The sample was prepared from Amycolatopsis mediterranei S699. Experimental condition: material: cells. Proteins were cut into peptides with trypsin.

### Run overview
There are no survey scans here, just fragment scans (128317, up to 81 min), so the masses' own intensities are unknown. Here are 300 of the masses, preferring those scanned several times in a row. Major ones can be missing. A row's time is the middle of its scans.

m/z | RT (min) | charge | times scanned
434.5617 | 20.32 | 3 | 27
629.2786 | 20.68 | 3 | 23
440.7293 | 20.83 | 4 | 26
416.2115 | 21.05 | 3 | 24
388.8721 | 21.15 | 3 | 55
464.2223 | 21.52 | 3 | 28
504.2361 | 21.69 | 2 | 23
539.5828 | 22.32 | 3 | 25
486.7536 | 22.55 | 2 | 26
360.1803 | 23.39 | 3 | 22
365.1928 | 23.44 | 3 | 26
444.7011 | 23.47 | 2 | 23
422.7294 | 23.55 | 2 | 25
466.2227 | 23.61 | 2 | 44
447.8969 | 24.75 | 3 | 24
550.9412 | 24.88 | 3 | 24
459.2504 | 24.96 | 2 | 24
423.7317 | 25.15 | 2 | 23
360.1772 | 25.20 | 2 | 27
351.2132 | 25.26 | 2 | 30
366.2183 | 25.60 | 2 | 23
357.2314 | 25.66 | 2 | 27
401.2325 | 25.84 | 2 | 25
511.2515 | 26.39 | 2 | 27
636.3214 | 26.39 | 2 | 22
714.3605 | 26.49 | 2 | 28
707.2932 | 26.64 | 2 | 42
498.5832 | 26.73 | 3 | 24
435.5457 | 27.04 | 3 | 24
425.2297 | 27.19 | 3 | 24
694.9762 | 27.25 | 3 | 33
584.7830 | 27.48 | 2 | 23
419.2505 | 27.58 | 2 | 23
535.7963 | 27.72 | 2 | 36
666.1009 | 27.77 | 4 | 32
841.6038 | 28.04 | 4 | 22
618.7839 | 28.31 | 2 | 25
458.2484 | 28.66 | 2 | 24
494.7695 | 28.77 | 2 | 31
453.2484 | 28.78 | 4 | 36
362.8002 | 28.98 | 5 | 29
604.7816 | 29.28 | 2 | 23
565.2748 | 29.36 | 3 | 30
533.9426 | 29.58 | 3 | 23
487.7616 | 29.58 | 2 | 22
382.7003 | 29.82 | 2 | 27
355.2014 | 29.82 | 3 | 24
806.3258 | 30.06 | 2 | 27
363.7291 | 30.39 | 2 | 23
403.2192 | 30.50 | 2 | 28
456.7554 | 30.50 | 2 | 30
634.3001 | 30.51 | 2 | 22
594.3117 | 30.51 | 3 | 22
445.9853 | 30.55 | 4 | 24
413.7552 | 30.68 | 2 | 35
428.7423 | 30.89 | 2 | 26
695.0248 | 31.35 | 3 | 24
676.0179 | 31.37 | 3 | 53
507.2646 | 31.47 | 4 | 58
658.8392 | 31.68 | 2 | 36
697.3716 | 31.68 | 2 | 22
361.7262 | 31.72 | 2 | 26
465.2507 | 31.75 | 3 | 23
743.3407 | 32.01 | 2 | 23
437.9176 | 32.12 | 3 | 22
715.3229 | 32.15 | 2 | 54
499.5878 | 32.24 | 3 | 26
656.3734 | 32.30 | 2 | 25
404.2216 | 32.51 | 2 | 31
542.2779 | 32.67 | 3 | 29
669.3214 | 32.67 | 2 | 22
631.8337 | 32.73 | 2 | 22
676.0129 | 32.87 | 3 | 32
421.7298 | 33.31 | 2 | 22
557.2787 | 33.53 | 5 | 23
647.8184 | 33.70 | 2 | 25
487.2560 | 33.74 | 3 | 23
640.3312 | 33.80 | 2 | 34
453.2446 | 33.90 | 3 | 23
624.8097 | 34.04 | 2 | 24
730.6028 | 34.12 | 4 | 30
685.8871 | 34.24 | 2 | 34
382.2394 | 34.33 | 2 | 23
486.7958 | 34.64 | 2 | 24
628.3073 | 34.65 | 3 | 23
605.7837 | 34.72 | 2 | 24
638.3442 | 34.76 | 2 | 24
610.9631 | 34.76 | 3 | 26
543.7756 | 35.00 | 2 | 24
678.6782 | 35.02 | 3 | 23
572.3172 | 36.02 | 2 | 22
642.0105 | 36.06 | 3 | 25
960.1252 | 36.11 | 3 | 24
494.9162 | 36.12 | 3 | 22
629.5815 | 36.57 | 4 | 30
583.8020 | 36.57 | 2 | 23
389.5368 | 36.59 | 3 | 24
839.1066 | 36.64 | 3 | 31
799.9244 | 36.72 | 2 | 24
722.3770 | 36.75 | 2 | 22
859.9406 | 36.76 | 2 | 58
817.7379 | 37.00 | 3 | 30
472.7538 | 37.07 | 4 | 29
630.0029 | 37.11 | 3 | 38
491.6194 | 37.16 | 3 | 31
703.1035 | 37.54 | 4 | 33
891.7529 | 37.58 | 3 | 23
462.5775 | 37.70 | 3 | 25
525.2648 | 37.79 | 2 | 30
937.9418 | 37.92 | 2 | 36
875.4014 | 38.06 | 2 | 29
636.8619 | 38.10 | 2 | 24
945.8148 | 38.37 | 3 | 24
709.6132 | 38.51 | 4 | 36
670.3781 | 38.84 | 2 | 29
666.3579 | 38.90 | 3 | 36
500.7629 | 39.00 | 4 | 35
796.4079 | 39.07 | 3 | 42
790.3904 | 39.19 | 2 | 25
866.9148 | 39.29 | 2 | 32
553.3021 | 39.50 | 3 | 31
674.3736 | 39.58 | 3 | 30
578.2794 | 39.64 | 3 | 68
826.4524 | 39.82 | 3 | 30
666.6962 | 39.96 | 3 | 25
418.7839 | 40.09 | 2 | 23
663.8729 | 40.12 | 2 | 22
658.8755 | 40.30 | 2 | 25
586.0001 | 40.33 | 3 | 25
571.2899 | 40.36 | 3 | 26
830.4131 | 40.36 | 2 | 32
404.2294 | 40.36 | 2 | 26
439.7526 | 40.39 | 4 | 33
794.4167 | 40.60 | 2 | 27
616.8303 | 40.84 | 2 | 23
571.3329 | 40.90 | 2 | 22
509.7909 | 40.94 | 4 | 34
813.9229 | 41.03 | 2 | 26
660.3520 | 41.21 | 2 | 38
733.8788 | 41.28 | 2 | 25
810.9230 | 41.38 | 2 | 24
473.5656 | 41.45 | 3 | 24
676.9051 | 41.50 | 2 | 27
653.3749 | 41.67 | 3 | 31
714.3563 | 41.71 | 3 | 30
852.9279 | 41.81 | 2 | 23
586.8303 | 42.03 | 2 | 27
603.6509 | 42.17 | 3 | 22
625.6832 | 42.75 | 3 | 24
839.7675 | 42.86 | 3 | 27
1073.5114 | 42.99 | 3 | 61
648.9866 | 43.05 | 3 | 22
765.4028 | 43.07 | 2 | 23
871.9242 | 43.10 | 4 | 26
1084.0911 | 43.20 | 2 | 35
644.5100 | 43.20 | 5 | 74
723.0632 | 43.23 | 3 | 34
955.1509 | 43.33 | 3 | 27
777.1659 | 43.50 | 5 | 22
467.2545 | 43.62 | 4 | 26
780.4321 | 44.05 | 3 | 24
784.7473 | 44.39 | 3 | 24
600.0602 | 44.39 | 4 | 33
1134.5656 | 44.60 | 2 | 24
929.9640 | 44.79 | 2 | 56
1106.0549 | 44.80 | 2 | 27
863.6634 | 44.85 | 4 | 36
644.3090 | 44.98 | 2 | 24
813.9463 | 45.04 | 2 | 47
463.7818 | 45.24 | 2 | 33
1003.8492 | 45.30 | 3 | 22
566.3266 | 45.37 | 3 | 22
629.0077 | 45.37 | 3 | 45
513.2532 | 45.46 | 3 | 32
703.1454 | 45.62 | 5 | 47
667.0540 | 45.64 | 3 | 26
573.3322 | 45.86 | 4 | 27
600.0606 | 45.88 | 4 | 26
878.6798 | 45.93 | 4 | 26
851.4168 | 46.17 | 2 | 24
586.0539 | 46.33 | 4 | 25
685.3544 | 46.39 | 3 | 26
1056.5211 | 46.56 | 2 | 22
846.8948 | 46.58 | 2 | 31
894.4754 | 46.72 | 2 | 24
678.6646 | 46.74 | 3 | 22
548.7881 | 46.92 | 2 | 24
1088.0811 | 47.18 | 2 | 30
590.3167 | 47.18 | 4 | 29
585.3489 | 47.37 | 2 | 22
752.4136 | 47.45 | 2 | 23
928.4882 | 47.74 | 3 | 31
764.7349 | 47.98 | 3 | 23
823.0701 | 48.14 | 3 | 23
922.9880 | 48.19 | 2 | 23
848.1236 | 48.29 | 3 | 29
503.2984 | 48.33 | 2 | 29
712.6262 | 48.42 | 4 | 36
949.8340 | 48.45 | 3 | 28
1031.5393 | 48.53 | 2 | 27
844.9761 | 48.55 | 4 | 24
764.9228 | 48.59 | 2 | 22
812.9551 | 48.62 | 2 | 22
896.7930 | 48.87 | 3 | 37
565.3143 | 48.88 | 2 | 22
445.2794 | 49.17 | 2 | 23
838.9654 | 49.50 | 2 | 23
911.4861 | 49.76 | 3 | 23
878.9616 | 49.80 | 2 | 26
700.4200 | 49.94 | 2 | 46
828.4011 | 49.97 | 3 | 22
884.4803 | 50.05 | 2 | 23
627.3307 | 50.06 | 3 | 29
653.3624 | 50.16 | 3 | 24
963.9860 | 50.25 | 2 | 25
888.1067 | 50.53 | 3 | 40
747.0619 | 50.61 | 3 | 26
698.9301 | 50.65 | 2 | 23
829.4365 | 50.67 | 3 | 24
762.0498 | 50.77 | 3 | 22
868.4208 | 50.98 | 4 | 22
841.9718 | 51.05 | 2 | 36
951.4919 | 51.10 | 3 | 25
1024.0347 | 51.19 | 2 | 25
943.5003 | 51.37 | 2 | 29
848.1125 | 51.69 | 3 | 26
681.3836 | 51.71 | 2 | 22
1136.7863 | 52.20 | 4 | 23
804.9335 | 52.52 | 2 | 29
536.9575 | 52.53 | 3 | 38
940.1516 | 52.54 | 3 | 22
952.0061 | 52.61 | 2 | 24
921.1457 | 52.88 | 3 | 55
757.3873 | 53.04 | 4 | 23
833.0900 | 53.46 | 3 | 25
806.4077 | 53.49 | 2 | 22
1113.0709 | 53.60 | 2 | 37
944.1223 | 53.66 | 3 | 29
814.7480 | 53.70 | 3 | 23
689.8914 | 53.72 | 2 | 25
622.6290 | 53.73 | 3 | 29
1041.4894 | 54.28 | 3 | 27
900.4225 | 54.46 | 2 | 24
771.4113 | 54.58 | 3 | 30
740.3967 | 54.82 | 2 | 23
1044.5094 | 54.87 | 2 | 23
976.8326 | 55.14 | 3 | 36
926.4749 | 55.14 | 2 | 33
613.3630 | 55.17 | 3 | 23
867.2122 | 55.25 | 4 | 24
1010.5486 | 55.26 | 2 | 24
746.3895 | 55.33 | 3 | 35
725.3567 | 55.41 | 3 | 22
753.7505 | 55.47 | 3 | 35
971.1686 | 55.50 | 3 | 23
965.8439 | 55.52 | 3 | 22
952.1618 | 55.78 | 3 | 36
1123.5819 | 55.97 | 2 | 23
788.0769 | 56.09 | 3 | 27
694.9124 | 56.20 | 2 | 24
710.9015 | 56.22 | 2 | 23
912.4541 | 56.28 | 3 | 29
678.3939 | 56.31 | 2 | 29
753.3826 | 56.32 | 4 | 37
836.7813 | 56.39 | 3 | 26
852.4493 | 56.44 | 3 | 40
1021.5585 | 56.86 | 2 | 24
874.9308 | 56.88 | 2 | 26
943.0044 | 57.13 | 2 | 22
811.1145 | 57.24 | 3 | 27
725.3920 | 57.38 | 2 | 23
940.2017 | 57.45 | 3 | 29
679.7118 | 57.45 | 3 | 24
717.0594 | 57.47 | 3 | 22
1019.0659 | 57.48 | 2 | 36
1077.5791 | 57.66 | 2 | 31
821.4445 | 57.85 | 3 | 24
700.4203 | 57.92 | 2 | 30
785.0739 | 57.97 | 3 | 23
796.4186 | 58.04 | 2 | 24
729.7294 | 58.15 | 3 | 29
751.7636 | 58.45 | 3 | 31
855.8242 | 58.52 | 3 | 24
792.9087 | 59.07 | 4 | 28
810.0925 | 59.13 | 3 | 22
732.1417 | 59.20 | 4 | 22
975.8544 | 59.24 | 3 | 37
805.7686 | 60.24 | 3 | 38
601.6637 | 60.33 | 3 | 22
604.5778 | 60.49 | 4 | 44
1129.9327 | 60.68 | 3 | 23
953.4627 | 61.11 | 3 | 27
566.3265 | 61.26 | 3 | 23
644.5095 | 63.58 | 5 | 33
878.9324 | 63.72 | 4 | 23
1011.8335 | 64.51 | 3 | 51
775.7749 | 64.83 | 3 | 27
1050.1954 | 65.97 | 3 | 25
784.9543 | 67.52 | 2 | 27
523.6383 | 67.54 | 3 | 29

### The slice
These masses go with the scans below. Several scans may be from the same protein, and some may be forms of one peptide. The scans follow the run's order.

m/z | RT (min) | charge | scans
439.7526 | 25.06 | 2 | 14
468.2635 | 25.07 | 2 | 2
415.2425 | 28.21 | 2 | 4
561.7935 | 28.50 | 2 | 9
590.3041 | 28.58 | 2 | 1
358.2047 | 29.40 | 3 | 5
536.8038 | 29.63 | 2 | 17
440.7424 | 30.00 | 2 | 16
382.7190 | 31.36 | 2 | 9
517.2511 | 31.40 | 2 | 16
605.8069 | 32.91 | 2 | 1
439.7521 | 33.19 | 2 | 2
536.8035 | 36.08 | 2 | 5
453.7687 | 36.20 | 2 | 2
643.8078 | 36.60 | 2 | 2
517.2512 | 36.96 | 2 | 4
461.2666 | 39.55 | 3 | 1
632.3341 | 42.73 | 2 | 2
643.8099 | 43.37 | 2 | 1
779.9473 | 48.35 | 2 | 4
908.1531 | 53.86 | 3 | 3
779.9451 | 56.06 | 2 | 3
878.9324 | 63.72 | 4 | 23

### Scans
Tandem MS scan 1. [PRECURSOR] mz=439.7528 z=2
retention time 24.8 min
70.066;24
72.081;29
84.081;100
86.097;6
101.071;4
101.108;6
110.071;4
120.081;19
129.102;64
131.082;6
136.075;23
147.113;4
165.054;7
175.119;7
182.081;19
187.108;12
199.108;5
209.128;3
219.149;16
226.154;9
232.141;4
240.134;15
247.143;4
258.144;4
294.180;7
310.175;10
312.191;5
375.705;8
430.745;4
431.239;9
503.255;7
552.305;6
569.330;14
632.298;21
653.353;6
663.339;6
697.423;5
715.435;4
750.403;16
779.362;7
First choice: KPTLEKY
Confidence in the match: 99%
Matched peaks:
70.066 imm. P
84.081 imm. K-NH3
86.097 imm. L/I
101.108 a1
136.075 imm. Y
182.081 y1
209.128 b2-NH3
226.154 b2
294.180 internal-PTL-H2O
310.175 y2
312.191 internal-PTL
375.705 y6^2+
430.745 precursor-H2O^2+
431.239 precursor-NH3^2+
552.305 y4
569.330 b5
653.353 y5
697.423 b6
750.403 y6

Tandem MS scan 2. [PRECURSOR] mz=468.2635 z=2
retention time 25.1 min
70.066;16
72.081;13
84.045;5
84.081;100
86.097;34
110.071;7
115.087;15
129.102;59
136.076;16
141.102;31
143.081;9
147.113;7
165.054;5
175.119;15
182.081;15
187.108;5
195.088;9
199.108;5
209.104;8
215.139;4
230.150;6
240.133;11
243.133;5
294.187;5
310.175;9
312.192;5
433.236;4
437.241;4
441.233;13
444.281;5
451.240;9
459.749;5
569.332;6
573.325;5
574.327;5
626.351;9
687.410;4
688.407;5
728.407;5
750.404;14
First choice: [Carbamidomethyl]-KPTLEKY
Confidence in the match: 15%
Could also be: KPTLE[Carbamidomethyl]KY (10%)
Matched peaks (first sequence):
70.066 imm. P
84.045 imm. E-H2O
84.081 imm. K-NH3
86.097 imm. L/I
136.076 imm. Y
182.081 y1
310.175 y2
312.192 internal-PTL
441.233 internal-PTLE
459.749 precursor-NH3^2+
569.332 internal-PTLEK
626.351 b5
750.404 y6

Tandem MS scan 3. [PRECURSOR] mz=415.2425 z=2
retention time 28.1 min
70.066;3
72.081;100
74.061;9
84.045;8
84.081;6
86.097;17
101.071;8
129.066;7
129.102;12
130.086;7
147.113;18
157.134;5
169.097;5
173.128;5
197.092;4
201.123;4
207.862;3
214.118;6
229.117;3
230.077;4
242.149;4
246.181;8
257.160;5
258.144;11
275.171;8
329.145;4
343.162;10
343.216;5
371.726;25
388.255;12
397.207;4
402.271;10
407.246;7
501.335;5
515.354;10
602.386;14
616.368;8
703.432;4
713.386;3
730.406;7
First choice: VNDILQK
Confidence in the match: 99%
Matched peaks:
72.081 imm. V
84.045 imm. Q-NH3
84.081 imm. K-NH3
86.097 imm. L/I
101.071 imm. Q
129.102 y1-H2O
130.086 y1-NH3
147.113 y1
197.092 b2-NH3
201.123 internal-DI-CO
214.118 b2
229.117 internal-DI
230.077 internal-ND
242.149 internal-LQ
257.160 y2-H2O
258.144 y2-NH3
275.171 y2
329.145 b3
343.162 internal-NDI
388.255 y3
501.335 y4
616.368 y5
713.386 y6-NH3
730.406 y6

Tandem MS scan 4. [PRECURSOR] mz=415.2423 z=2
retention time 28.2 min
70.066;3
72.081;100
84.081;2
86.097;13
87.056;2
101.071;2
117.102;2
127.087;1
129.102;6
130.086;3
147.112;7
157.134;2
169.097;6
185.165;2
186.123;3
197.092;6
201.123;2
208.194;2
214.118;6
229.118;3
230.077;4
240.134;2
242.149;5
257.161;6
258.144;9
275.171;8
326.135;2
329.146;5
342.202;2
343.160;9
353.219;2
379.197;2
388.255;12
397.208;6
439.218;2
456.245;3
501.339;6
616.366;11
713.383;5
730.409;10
Same precursor as scan 3 and at about the same time. The peaks in common include scan 3's b2, b3, y1, y2, y3, y4, y5 and y6.
First choice: VNDILQK
Confidence in the match: 99%
Matched peaks:
72.081 imm. V
84.081 imm. K-NH3
86.097 imm. L/I
87.056 imm. N
101.071 imm. Q
129.102 y1-H2O
130.086 y1-NH3
147.112 y1
186.123 a2
197.092 b2-NH3
201.123 internal-DI-CO
214.118 b2
229.118 internal-DI
230.077 internal-ND
242.149 internal-LQ
257.161 y2-H2O
258.144 y2-NH3
275.171 y2
329.146 b3
342.202 internal-DIL
343.160 internal-NDI
388.255 y3
456.245 internal-NDIL
501.339 y4
616.366 y5
713.383 y6-NH3
730.409 y6

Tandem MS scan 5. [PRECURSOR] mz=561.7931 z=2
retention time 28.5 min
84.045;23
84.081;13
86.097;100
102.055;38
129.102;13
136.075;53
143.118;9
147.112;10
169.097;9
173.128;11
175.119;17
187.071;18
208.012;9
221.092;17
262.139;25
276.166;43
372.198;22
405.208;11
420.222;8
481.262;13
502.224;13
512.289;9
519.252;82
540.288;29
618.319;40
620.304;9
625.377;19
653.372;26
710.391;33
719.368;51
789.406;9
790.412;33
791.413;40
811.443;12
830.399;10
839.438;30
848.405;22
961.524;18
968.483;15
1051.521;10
First choice: YGIGLNKDDK
Confidence in the match: 99%
Matched peaks:
84.081 imm. K-NH3
86.097 imm. L/I
129.102 y1-H2O
136.075 imm. Y
147.112 y1
221.092 b2
262.139 y2
618.319 b6
789.406 y7

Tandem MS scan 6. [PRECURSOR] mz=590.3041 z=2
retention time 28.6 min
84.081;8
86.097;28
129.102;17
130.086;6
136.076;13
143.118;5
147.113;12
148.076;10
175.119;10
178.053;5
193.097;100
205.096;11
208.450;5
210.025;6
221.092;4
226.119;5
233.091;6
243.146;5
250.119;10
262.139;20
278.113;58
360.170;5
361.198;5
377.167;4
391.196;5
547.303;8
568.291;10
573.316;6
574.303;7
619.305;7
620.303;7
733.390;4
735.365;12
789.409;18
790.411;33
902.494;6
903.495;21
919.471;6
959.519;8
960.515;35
Against scan 5, the neutral mass is about 57.02 Da heavier. Shared peaks include scan 5's y1, y2 and y7. Moved by the same mass: scan 5's b2 to 278.113.
First choice: [Carbamidomethyl]-YGIGLNKDDK
Confidence in the match: 85%
Matched peaks:
84.081 imm. K-NH3
86.097 imm. L/I
129.102 y1-H2O
130.086 y1-NH3
136.076 imm. Y
147.113 y1
193.097 a1
221.092 b1
243.146 internal-NK
250.119 a2
262.139 y2
278.113 b2
377.167 y3
391.196 b3
619.305 y5
789.409 y7
902.494 y8
959.519 y9

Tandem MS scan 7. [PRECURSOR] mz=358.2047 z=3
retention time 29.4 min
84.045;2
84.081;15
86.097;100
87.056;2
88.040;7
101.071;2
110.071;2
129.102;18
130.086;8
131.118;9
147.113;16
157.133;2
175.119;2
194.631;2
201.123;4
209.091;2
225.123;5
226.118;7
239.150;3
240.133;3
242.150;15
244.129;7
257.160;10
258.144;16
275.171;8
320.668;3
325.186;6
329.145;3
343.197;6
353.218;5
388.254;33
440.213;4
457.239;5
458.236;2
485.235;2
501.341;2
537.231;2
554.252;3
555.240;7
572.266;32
Relative to scan 3, this peptide measures about 243.12 Da heavier. Recurring here: that scan's y1, y2, y3 and y4. Shifted by that mass: that scan's b2 to 457.239 (b4 here), b3 to 572.266 (b5 here).
First choice: DKVNDILQK
Confidence in the match: 99%
Matched peaks:
84.045 imm. Q-NH3
84.081 imm. K-NH3
86.097 imm. L/I
87.056 imm. N
88.040 a1
101.071 imm. Q
129.102 y1-H2O
130.086 y1-NH3
147.113 y1
194.631 y3^2+
226.118 b2-H2O
242.150 internal-LQ
244.129 b2
257.160 y2-H2O
258.144 y2-NH3
275.171 y2
325.186 b3-H2O
329.145 internal-VND
343.197 b3
388.254 y3
440.213 b4-NH3
457.239 b4
501.341 y4
554.252 b5-H2O
555.240 b5-NH3
572.266 b5

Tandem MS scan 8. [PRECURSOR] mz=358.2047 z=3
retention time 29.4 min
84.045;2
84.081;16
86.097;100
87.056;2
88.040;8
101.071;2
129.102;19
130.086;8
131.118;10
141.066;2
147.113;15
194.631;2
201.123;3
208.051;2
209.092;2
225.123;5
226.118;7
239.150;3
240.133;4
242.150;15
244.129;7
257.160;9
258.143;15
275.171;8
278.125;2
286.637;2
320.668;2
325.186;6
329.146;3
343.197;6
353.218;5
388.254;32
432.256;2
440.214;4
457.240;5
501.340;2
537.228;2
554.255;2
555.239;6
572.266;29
Same precursor as scan 7 and at about the same time. Shared peaks include scan 7's b3, b4, b5, y1, y2, y3, y3^2+ and y4.
First choice: DKVNDILQK
Confidence in the match: 99%
Matched peaks:
84.045 imm. Q-NH3
84.081 imm. K-NH3
86.097 imm. L/I
87.056 imm. N
88.040 a1
101.071 imm. Q
129.102 y1-H2O
130.086 y1-NH3
147.113 y1
194.631 y3^2+
226.118 b2-H2O
242.150 internal-LQ
244.129 b2
257.160 y2-H2O
258.143 y2-NH3
275.171 y2
278.125 b5-NH3^2+
286.637 b5^2+
325.186 b3-H2O
329.146 internal-VND
343.197 b3
388.254 y3
440.214 b4-NH3
457.240 b4
501.340 y4
554.255 b5-H2O
555.239 b5-NH3
572.266 b5

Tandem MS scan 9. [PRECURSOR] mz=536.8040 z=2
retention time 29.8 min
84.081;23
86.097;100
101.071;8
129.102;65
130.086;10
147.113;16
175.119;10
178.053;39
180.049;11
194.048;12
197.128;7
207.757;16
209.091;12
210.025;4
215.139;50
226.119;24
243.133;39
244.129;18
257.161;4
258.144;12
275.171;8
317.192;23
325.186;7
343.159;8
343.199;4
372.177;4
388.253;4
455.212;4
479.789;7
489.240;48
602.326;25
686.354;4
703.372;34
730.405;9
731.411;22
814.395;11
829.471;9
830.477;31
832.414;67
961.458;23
Same neutral mass as scan 7, at another charge and at about the same time. Shared peaks include that scan's b2, b3, y1, y2 and y3.
First choice: DKVNDILQK
Confidence in the match: 99%
Matched peaks:
84.081 imm. K-NH3
86.097 imm. L/I
101.071 imm. Q
129.102 y1-H2O
130.086 y1-NH3
147.113 y1
226.119 b2-H2O
244.129 b2
257.161 y2-H2O
258.144 y2-NH3
275.171 y2
325.186 b3-H2O
343.159 internal-NDI
343.199 b3
388.253 y3
730.405 y6
829.471 y7
Apparently also in the isolation window: IEETLGDAAR [z=2] - y1 175.119, b2 243.133, y3 317.192, b3 372.177, y5 489.240, y6 602.326, y7 703.372, y8 832.414, y9 961.458

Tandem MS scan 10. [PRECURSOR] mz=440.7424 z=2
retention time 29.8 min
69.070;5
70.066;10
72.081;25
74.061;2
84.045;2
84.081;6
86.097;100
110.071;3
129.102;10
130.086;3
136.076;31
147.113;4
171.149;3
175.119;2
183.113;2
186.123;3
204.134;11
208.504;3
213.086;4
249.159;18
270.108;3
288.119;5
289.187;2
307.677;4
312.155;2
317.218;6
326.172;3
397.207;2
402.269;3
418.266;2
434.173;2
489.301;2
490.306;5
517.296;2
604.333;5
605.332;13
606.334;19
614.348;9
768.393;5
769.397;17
First choice: IYDATLGK
Confidence in the match: 99%
Matched peaks:
74.061 imm. T
84.081 imm. K-NH3
86.097 imm. L/I
129.102 y1-H2O
130.086 y1-NH3
136.076 imm. Y
147.113 y1
186.123 y2-H2O
204.134 y2
249.159 a2
270.108 internal-DAT-H2O
288.119 internal-DAT
317.218 y3
418.266 y4
489.301 y5
604.333 y6

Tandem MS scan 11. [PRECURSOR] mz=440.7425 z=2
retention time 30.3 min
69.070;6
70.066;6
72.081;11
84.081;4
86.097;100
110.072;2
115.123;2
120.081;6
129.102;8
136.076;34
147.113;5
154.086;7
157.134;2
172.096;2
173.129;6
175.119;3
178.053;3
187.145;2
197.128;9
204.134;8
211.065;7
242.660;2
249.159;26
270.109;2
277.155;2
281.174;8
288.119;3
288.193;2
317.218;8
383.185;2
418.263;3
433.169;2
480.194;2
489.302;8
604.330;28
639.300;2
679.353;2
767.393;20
The same precursor as scan 10 and at about the same time. Shared peaks include that scan's y1, y2, y3, y4, y5 and y6.
First choice: IYDATLGK
Confidence in the match: 99%
Matched peaks:
84.081 imm. K-NH3
86.097 imm. L/I
129.102 y1-H2O
136.076 imm. Y
147.113 y1
204.134 y2
249.159 a2
270.109 internal-DAT-H2O
277.155 b2
288.119 internal-DAT
317.218 y3
418.263 y4
489.302 y5
604.330 y6
767.393 y7

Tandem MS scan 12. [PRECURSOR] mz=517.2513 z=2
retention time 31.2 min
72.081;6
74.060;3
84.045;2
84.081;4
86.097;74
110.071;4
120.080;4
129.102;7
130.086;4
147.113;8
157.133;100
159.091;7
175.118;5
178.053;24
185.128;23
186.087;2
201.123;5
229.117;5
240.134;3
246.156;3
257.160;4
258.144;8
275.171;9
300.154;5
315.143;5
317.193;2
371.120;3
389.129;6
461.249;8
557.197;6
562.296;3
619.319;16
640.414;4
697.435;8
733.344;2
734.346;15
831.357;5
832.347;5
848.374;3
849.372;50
First choice: ALDDGTWQK
Confidence in the match: 99%
Matched peaks:
74.060 imm. T
84.045 imm. Q-NH3
84.081 imm. K-NH3
86.097 imm. L/I
129.102 y1-H2O
130.086 y1-NH3
147.113 y1
157.133 a2
159.091 imm. W
185.128 b2
201.123 internal-LD-CO
229.117 internal-LD
257.160 y2-H2O
258.144 y2-NH3
275.171 y2
300.154 b3
315.143 internal-WQ
389.129 internal-DDGT
461.249 y3
562.296 y4
619.319 y5
734.346 y6
831.357 y7-H2O
832.347 y7-NH3
849.372 y7

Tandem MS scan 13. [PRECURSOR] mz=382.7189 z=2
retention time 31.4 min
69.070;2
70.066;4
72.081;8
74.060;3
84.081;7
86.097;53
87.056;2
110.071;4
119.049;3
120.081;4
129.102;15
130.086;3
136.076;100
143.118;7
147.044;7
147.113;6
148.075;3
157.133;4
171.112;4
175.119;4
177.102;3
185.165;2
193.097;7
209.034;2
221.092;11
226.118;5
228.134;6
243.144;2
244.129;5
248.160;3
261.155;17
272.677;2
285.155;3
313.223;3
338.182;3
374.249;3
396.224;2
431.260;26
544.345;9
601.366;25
Relative to scan 5, this peptide measures about 358.15 Da lighter. Shared peaks include scan 5's b2 and y1. Shifted by that mass: scan 5's y7 to 431.260 (y4 here).
First choice: YGIGLNK
Confidence in the match: 99%
Matched peaks:
84.081 imm. K-NH3
86.097 imm. L/I
87.056 imm. N
129.102 y1-H2O
130.086 y1-NH3
136.076 imm. Y
143.118 internal-GI-CO
147.113 y1
171.112 internal-GI
193.097 a2
221.092 b2
228.134 internal-LN
243.144 y2-H2O
244.129 y2-NH3
261.155 y2
272.677 y5^2+
285.155 internal-GLN
431.260 y4
544.345 y5
601.366 y6

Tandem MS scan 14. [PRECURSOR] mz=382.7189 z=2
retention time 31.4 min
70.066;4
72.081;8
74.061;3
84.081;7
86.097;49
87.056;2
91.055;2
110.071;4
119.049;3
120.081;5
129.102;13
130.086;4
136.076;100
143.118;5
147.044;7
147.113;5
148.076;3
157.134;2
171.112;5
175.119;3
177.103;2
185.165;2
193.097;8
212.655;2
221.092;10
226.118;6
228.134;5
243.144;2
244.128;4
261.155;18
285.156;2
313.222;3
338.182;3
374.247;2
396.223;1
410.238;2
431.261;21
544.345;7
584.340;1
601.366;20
The same precursor as scan 13 and at about the same time. The peaks in common include that scan's b2, y1, y2, y4, y5 and y6.
First choice: YGIGLNK
Confidence in the match: 99%
Matched peaks:
84.081 imm. K-NH3
86.097 imm. L/I
87.056 imm. N
129.102 y1-H2O
130.086 y1-NH3
136.076 imm. Y
143.118 internal-GI-CO
147.113 y1
171.112 internal-GI
193.097 a2
221.092 b2
228.134 internal-LN
243.144 y2-H2O
244.128 y2-NH3
261.155 y2
285.156 internal-GLN
431.261 y4
544.345 y5
584.340 y6-NH3
601.366 y6

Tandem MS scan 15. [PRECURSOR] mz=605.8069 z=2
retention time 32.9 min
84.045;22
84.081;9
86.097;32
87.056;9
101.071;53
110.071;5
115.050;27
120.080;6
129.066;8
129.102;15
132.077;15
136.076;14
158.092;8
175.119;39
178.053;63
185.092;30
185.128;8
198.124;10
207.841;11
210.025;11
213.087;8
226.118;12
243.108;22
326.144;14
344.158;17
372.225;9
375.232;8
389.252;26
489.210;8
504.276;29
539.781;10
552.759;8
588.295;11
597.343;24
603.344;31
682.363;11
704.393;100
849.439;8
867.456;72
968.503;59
First choice: GGQTYTVDTLR
Confidence in the match: 99%
Matched peaks:
84.045 imm. Q-NH3
86.097 imm. L/I
87.056 a2
101.071 imm. Q
115.050 b2
136.076 imm. Y
158.092 y1-NH3
175.119 y1
243.108 b3
326.144 b4-H2O
344.158 b4
372.225 y3-NH3
389.252 y3
489.210 b5-H2O
504.276 y4
539.781 y9-H2O^2+
603.344 y5
704.393 y6
849.439 y7-H2O
867.456 y7
968.503 y8

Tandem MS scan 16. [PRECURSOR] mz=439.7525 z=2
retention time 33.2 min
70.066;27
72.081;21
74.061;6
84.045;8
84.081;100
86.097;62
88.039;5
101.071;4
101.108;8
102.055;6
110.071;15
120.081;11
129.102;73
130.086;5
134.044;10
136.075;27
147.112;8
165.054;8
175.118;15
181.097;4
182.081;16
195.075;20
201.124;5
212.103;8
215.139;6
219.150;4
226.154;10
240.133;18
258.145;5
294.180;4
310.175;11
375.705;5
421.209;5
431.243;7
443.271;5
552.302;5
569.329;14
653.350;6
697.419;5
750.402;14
Same precursor as scan 1, but 8 min later. Recurring here: scan 1's b5, b6, y1, y2, y4, y5, y6 and y6^2+.
First choice: KPTLEKY
Confidence in the match: 99%
Matched peaks:
70.066 imm. P
74.061 imm. T
84.045 imm. E-H2O
84.081 imm. K-NH3
86.097 imm. L/I
101.108 a1
102.055 imm. E
136.075 imm. Y
182.081 y1
226.154 b2
310.175 y2
375.705 y6^2+
421.209 y3-H2O
431.243 precursor-NH3^2+
552.302 y4
569.329 b5
653.350 y5
697.419 b6
750.402 y6

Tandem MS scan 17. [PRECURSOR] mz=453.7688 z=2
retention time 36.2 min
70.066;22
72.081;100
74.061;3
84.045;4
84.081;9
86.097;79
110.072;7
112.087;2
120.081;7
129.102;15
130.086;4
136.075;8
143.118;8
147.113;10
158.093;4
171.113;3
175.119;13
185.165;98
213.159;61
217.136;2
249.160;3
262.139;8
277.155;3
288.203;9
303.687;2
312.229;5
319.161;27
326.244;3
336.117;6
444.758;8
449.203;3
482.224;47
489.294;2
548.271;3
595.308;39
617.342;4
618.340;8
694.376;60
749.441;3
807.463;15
First choice: VLVLYGDK
Confidence in the match: 99%
Matched peaks:
72.081 imm. V
84.081 imm. K-NH3
86.097 imm. L/I
129.102 y1-H2O
130.086 y1-NH3
136.075 imm. Y
147.113 y1
185.165 a2
213.159 b2
249.160 internal-LY-CO
262.139 y2
277.155 internal-LY
312.229 b3
319.161 y3
326.244 internal-LVL
336.117 internal-YGD
444.758 precursor-H2O^2+
449.203 internal-LYGD
482.224 y4
595.308 y5
694.376 y6
807.463 y7

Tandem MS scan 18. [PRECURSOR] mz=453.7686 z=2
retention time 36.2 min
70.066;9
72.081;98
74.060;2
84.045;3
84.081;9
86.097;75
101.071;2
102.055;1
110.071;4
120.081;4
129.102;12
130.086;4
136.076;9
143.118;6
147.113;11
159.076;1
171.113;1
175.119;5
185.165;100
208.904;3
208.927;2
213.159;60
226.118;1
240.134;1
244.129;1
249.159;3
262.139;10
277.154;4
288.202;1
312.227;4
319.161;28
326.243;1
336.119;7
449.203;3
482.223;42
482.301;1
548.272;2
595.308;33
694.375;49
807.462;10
The same precursor as scan 17 and at about the same time. Recurring here: that scan's b3, y1, y2, y3, y4, y5, y6 and y7.
First choice: VLVLYGDK
Confidence in the match: 99%
Matched peaks:
72.081 imm. V
84.081 imm. K-NH3
86.097 imm. L/I
129.102 y1-H2O
130.086 y1-NH3
136.076 imm. Y
147.113 y1
185.165 a2
213.159 b2
244.129 y2-H2O
249.159 internal-LY-CO
262.139 y2
277.154 internal-LY
312.227 b3
319.161 y3
326.243 internal-LVL
336.119 internal-YGD
449.203 internal-LYGD
482.223 y4
595.308 y5
694.375 y6
807.462 y7

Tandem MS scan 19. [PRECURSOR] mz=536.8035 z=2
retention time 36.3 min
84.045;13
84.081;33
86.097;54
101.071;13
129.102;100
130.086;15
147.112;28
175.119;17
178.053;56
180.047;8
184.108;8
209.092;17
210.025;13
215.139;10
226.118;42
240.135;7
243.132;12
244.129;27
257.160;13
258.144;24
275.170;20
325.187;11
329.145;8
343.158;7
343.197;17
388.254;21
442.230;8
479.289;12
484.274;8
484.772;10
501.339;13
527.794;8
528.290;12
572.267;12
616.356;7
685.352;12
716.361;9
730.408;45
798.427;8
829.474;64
The same neutral mass as scan 7, at another charge, but 7 min later. The peaks in common include scan 7's b2, b3, b5, y1, y2, y3 and y4.
First choice: DKVNDILQK
Confidence in the match: 99%
Matched peaks:
84.045 imm. Q-NH3
84.081 imm. K-NH3
86.097 imm. L/I
101.071 imm. Q
129.102 y1-H2O
130.086 y1-NH3
147.112 y1
226.118 b2-H2O
244.129 b2
257.160 y2-H2O
258.144 y2-NH3
275.170 y2
325.187 b3-H2O
329.145 internal-VND
343.158 internal-NDI
343.197 b3
388.254 y3
442.230 internal-VNDI
479.289 y8^2+
501.339 y4
527.794 precursor-H2O^2+
528.290 precursor-NH3^2+
572.267 b5
685.352 b6
730.408 y6
798.427 b7
829.474 y7

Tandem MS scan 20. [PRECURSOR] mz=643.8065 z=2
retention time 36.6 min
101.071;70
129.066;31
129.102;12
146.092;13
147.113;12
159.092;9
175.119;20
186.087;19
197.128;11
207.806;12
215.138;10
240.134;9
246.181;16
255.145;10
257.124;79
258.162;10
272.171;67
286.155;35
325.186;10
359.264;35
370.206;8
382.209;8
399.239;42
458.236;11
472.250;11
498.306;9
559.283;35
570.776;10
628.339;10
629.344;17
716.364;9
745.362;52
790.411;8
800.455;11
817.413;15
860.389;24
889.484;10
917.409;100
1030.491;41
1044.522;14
First choice: AGQLGDWSAEPR
Confidence in the match: 90%
Matched peaks:
101.071 a2
129.066 b2
159.092 imm. W
175.119 y1
186.087 internal-GQ
255.145 y2-NH3
257.124 b3
272.171 y2
370.206 b4
472.250 y4
559.283 y5
570.776 y10-H2O^2+
745.362 y6
860.389 y7
917.409 y8
1030.491 y9

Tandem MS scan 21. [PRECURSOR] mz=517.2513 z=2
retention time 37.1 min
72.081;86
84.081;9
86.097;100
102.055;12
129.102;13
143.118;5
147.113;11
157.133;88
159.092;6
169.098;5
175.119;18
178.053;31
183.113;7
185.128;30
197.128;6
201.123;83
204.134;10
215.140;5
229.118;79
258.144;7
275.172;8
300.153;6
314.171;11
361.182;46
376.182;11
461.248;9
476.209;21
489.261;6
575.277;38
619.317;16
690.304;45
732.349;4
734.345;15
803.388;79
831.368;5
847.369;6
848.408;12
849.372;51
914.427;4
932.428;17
Same precursor as scan 12, but 6 min later. The peaks in common include scan 12's b2, b3, y1, y2, y3, y5, y6 and y7.
First choice: ALDDGTWQK
Confidence in the match: 99%
Matched peaks:
84.081 imm. K-NH3
86.097 imm. L/I
129.102 y1-H2O
147.113 y1
157.133 a2
159.092 imm. W
185.128 b2
258.144 y2-NH3
275.172 y2
300.153 b3
461.248 y3
619.317 y5
734.345 y6
831.368 y7-H2O
849.372 y7
Apparently also in the isolation window: VELDVDGER [z=2] - y1 175.119, b2 229.118, y3 361.182, y4 476.209, y5 575.277, y6 690.304, y7 803.388, y8 932.428

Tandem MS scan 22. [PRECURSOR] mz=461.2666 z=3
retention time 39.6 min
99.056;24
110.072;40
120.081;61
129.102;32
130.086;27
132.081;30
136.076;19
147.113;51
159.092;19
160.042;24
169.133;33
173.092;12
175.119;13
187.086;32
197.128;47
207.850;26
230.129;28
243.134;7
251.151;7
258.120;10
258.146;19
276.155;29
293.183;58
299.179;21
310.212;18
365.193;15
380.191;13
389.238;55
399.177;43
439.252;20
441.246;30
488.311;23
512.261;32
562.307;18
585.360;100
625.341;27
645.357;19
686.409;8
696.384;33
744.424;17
First choice: FNHLLATPVIEK
Confidence in the match: 99%
Matched peaks:
110.072 imm. H
120.081 imm. F
129.102 y1-H2O
130.086 y1-NH3
147.113 y1
169.133 internal-PV-CO
173.092 internal-AT
197.128 internal-PV
243.134 internal-IE
251.151 internal-HL
258.146 y2-H2O
276.155 y2
293.183 y5^2+
310.212 internal-PVI
365.193 internal-NHL
389.238 y3
399.177 b3
439.252 internal-PVIE
488.311 y4
512.261 b4
585.360 y5
625.341 b5
686.409 y6
696.384 b6

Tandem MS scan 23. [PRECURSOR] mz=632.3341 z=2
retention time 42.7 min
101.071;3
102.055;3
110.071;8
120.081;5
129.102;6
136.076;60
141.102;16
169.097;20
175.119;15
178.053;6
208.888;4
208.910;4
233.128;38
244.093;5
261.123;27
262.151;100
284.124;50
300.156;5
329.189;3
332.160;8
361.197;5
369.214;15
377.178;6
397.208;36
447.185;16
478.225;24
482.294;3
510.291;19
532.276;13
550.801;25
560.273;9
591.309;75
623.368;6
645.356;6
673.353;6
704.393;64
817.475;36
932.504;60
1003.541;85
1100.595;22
First choice: YPADLILTDSR
Confidence in the match: 99%
Matched peaks:
136.076 imm. Y
141.102 internal-PA-CO
169.097 internal-PA
175.119 y1
233.128 a2
261.123 b2
262.151 y2
284.124 internal-PAD
300.156 internal-ADL
332.160 b3
377.178 y3
397.208 internal-PADL
447.185 b4
478.225 y4
510.291 internal-PADLI
532.276 a5
550.801 y10^2+
560.273 b5
591.309 y5
645.356 a6
673.353 b6
704.393 y6
817.475 y7
932.504 y8
1003.541 y9
1100.595 y10

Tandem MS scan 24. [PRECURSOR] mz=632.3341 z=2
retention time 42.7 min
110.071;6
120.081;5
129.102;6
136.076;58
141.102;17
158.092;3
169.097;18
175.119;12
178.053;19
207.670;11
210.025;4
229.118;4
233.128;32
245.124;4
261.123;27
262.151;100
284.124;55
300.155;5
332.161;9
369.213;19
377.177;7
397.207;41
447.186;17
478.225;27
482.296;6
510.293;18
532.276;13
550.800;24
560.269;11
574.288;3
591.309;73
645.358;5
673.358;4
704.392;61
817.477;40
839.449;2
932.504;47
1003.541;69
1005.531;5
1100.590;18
The same precursor as scan 23 and at about the same time. Shared peaks include scan 23's y4, y5, y6, y7, y8, y9, y10 and y10^2+.
First choice: YPADLILTDSR
Confidence in the match: 99%
Matched peaks:
136.076 imm. Y
141.102 internal-PA-CO
158.092 y1-NH3
169.097 internal-PA
175.119 y1
229.118 internal-DL
233.128 a2
245.124 y2-NH3
261.123 b2
262.151 y2
284.124 internal-PAD
300.155 internal-ADL
332.161 b3
377.177 y3
397.207 internal-PADL
447.186 b4
478.225 y4
510.293 internal-PADLI
532.276 a5
550.800 y10^2+
560.269 b5
591.309 y5
645.358 a6
673.358 b6
704.392 y6
817.477 y7
932.504 y8
1003.541 y9
1100.590 y10

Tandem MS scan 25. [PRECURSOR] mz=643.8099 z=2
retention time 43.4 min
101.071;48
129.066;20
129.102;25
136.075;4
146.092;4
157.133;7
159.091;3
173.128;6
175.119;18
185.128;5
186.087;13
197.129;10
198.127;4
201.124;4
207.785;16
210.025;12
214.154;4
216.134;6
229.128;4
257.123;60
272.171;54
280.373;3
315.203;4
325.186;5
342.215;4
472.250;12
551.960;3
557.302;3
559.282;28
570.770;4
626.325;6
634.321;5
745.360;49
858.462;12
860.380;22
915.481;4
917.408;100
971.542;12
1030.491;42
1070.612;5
Same precursor as scan 20, but 7 min later. The peaks in common include scan 20's y1, y2, y4, y5, y6, y7, y8 and y9.
First choice: AGQLGDWSAEPR
Confidence in the match: 99%
Matched peaks:
101.071 a2
129.066 b2
159.091 imm. W
175.119 y1
186.087 internal-GQ
229.128 a3
257.123 b3
272.171 y2
472.250 y4
559.282 y5
570.770 y10-H2O^2+
745.360 y6
860.380 y7
917.408 y8
1030.491 y9

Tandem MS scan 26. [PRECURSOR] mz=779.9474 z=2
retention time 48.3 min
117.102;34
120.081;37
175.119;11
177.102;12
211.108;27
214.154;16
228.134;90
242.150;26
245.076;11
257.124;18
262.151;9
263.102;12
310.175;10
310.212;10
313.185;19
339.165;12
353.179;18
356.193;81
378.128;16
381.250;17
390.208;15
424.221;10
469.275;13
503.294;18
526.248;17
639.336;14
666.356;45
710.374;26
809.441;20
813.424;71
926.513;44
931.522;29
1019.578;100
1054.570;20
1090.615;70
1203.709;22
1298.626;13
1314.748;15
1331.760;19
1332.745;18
First choice: VQQIAPIVALSEYK
Confidence in the match: 99%
Matched peaks:
211.108 b2-NH3
214.154 internal-QI-CO
228.134 b2
242.150 internal-QI
257.124 internal-QQ
310.175 y2
310.212 internal-PIV
313.185 internal-QIA
339.165 b3-NH3
356.193 b3
381.250 internal-APIV
469.275 b4
526.248 y4
639.336 y5
710.374 y6
809.441 y7
1019.578 y9
1090.615 y10
1203.709 y11
1331.760 y12

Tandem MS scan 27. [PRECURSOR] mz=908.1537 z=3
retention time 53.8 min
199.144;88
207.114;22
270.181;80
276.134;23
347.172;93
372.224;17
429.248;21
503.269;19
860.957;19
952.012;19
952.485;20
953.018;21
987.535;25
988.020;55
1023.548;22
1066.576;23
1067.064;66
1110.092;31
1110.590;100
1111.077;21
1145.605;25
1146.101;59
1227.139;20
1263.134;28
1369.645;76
First choice: VVAYASSAAALWDYGIRPVGVFGPQK
Confidence in the match: 90%
Matched peaks:
199.144 b2
270.181 b3
372.224 y3
429.248 y4
952.012 y17^2+
987.535 y18^2+
1066.576 y20^2+
1110.092 y21^2+
1145.605 y22^2+
1146.101 y22^2+ isotope
1227.139 y23^2+

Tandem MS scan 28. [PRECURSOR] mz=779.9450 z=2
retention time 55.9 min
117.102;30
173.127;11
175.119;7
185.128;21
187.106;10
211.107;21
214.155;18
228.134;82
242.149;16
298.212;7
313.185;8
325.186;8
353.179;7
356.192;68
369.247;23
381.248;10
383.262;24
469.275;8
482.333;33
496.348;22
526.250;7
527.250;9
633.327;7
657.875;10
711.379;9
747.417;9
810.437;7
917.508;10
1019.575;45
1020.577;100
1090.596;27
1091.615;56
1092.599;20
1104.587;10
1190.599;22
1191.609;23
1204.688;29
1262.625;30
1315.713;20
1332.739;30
The same precursor as scan 26, but 8 min later. Shared peaks include that scan's b2, b3, b4, y4 and y9.
First choice: VQQIAPIVALSEYK
Confidence in the match: 90%
Matched peaks:
211.107 b2-NH3
228.134 b2
313.185 internal-QIA
356.192 b3
381.248 internal-APIV
469.275 b4
526.250 y4
1019.575 y9

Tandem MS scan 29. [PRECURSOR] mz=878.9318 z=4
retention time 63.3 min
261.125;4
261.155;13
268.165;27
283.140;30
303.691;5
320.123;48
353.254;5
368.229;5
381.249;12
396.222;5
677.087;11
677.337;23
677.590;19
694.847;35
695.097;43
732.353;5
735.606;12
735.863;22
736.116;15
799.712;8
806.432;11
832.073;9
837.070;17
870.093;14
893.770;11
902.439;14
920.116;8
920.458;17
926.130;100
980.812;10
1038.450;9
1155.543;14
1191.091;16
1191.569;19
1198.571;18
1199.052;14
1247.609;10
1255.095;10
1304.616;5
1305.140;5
First choice: no confident match

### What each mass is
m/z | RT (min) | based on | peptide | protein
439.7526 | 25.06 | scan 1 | KPTLEKY | ABC transporter substrate-binding protein (A0A9R0NUI9)
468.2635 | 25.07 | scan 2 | [Carbamidomethyl]-KPTLEKY (only a guess) | ABC transporter substrate-binding protein (A0A9R0NUI9), if the peptide is right
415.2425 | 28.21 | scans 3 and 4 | VNDILQK | ABC transporter substrate-binding protein (A0A9R0NUI9)
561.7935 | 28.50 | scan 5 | YGIGLNKDDK | ABC transporter substrate-binding protein (A0A9R0NUI9)
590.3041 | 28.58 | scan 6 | [Carbamidomethyl]-YGIGLNKDDK | ABC transporter substrate-binding protein (A0A9R0NUI9)
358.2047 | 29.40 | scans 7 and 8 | DKVNDILQK | ABC transporter substrate-binding protein (A0A9R0NUI9)
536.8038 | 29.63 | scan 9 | DKVNDILQK | ABC transporter substrate-binding protein (A0A9R0NUI9)
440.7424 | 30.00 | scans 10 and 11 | IYDATLGK | ABC transporter substrate-binding protein (A0A9R0NUI9)
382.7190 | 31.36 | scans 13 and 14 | YGIGLNK | ABC transporter substrate-binding protein (A0A9R0NUI9)
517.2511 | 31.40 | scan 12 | ALDDGTWQK | ABC transporter substrate-binding protein (A0A9R0NUI9)
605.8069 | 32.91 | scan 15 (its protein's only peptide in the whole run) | GGQTYTVDTLR | nadD (rests on one peptide)
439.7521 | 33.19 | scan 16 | KPTLEKY | ABC transporter substrate-binding protein (A0A9R0NUI9)
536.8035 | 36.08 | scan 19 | DKVNDILQK | ABC transporter substrate-binding protein (A0A9R0NUI9)
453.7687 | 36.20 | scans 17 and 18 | VLVLYGDK | ABC transporter substrate-binding protein (A0A9R0NZL4)
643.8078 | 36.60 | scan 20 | AGQLGDWSAEPR | ABC transporter substrate-binding protein (A0A9R0NZL4)
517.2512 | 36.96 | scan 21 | ALDDGTWQK | ABC transporter substrate-binding protein (A0A9R0NUI9)
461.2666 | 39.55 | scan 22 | FNHLLATPVIEK | ABC transporter substrate-binding protein (A0A9R0NZL4)
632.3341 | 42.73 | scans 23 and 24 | YPADLILTDSR | ABC transporter substrate-binding protein (A0A9R0NZL4)
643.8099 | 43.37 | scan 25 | AGQLGDWSAEPR | ABC transporter substrate-binding protein (A0A9R0NZL4)
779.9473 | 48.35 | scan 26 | VQQIAPIVALSEYK | ABC transporter substrate-binding protein (A0A9R0NZL4)
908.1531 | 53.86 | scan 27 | VVAYASSAAALWDYGIRPVGVFGPQK | ABC transporter substrate-binding protein (A0A9R0NZL4)
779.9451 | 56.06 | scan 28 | VQQIAPIVALSEYK | ABC transporter substrate-binding protein (A0A9R0NZL4)
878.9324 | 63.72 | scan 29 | unknown | -

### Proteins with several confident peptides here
- Scans 1, 3, 4, 5, 6, 7, 8, 9, 10, 11, 12, 13, 14, 16, 19 and 21: 7 peptides of ABC transporter substrate-binding protein (RAM_12015, A0A9R0NUI9). These scans cover residues 257-266, 270-295 and 302-308 of its 308 residues. Scan 2 may belong here too.
- Scans 17, 18, 20, 22, 23, 24, 25, 26, 27 and 28: 6 peptides of ABC transporter substrate-binding protein (RAM_25620, A0A9R0NZL4). These scans cover residues 65-90, 154-167, 219-226, 271-281 and 304-327 of its 341 residues.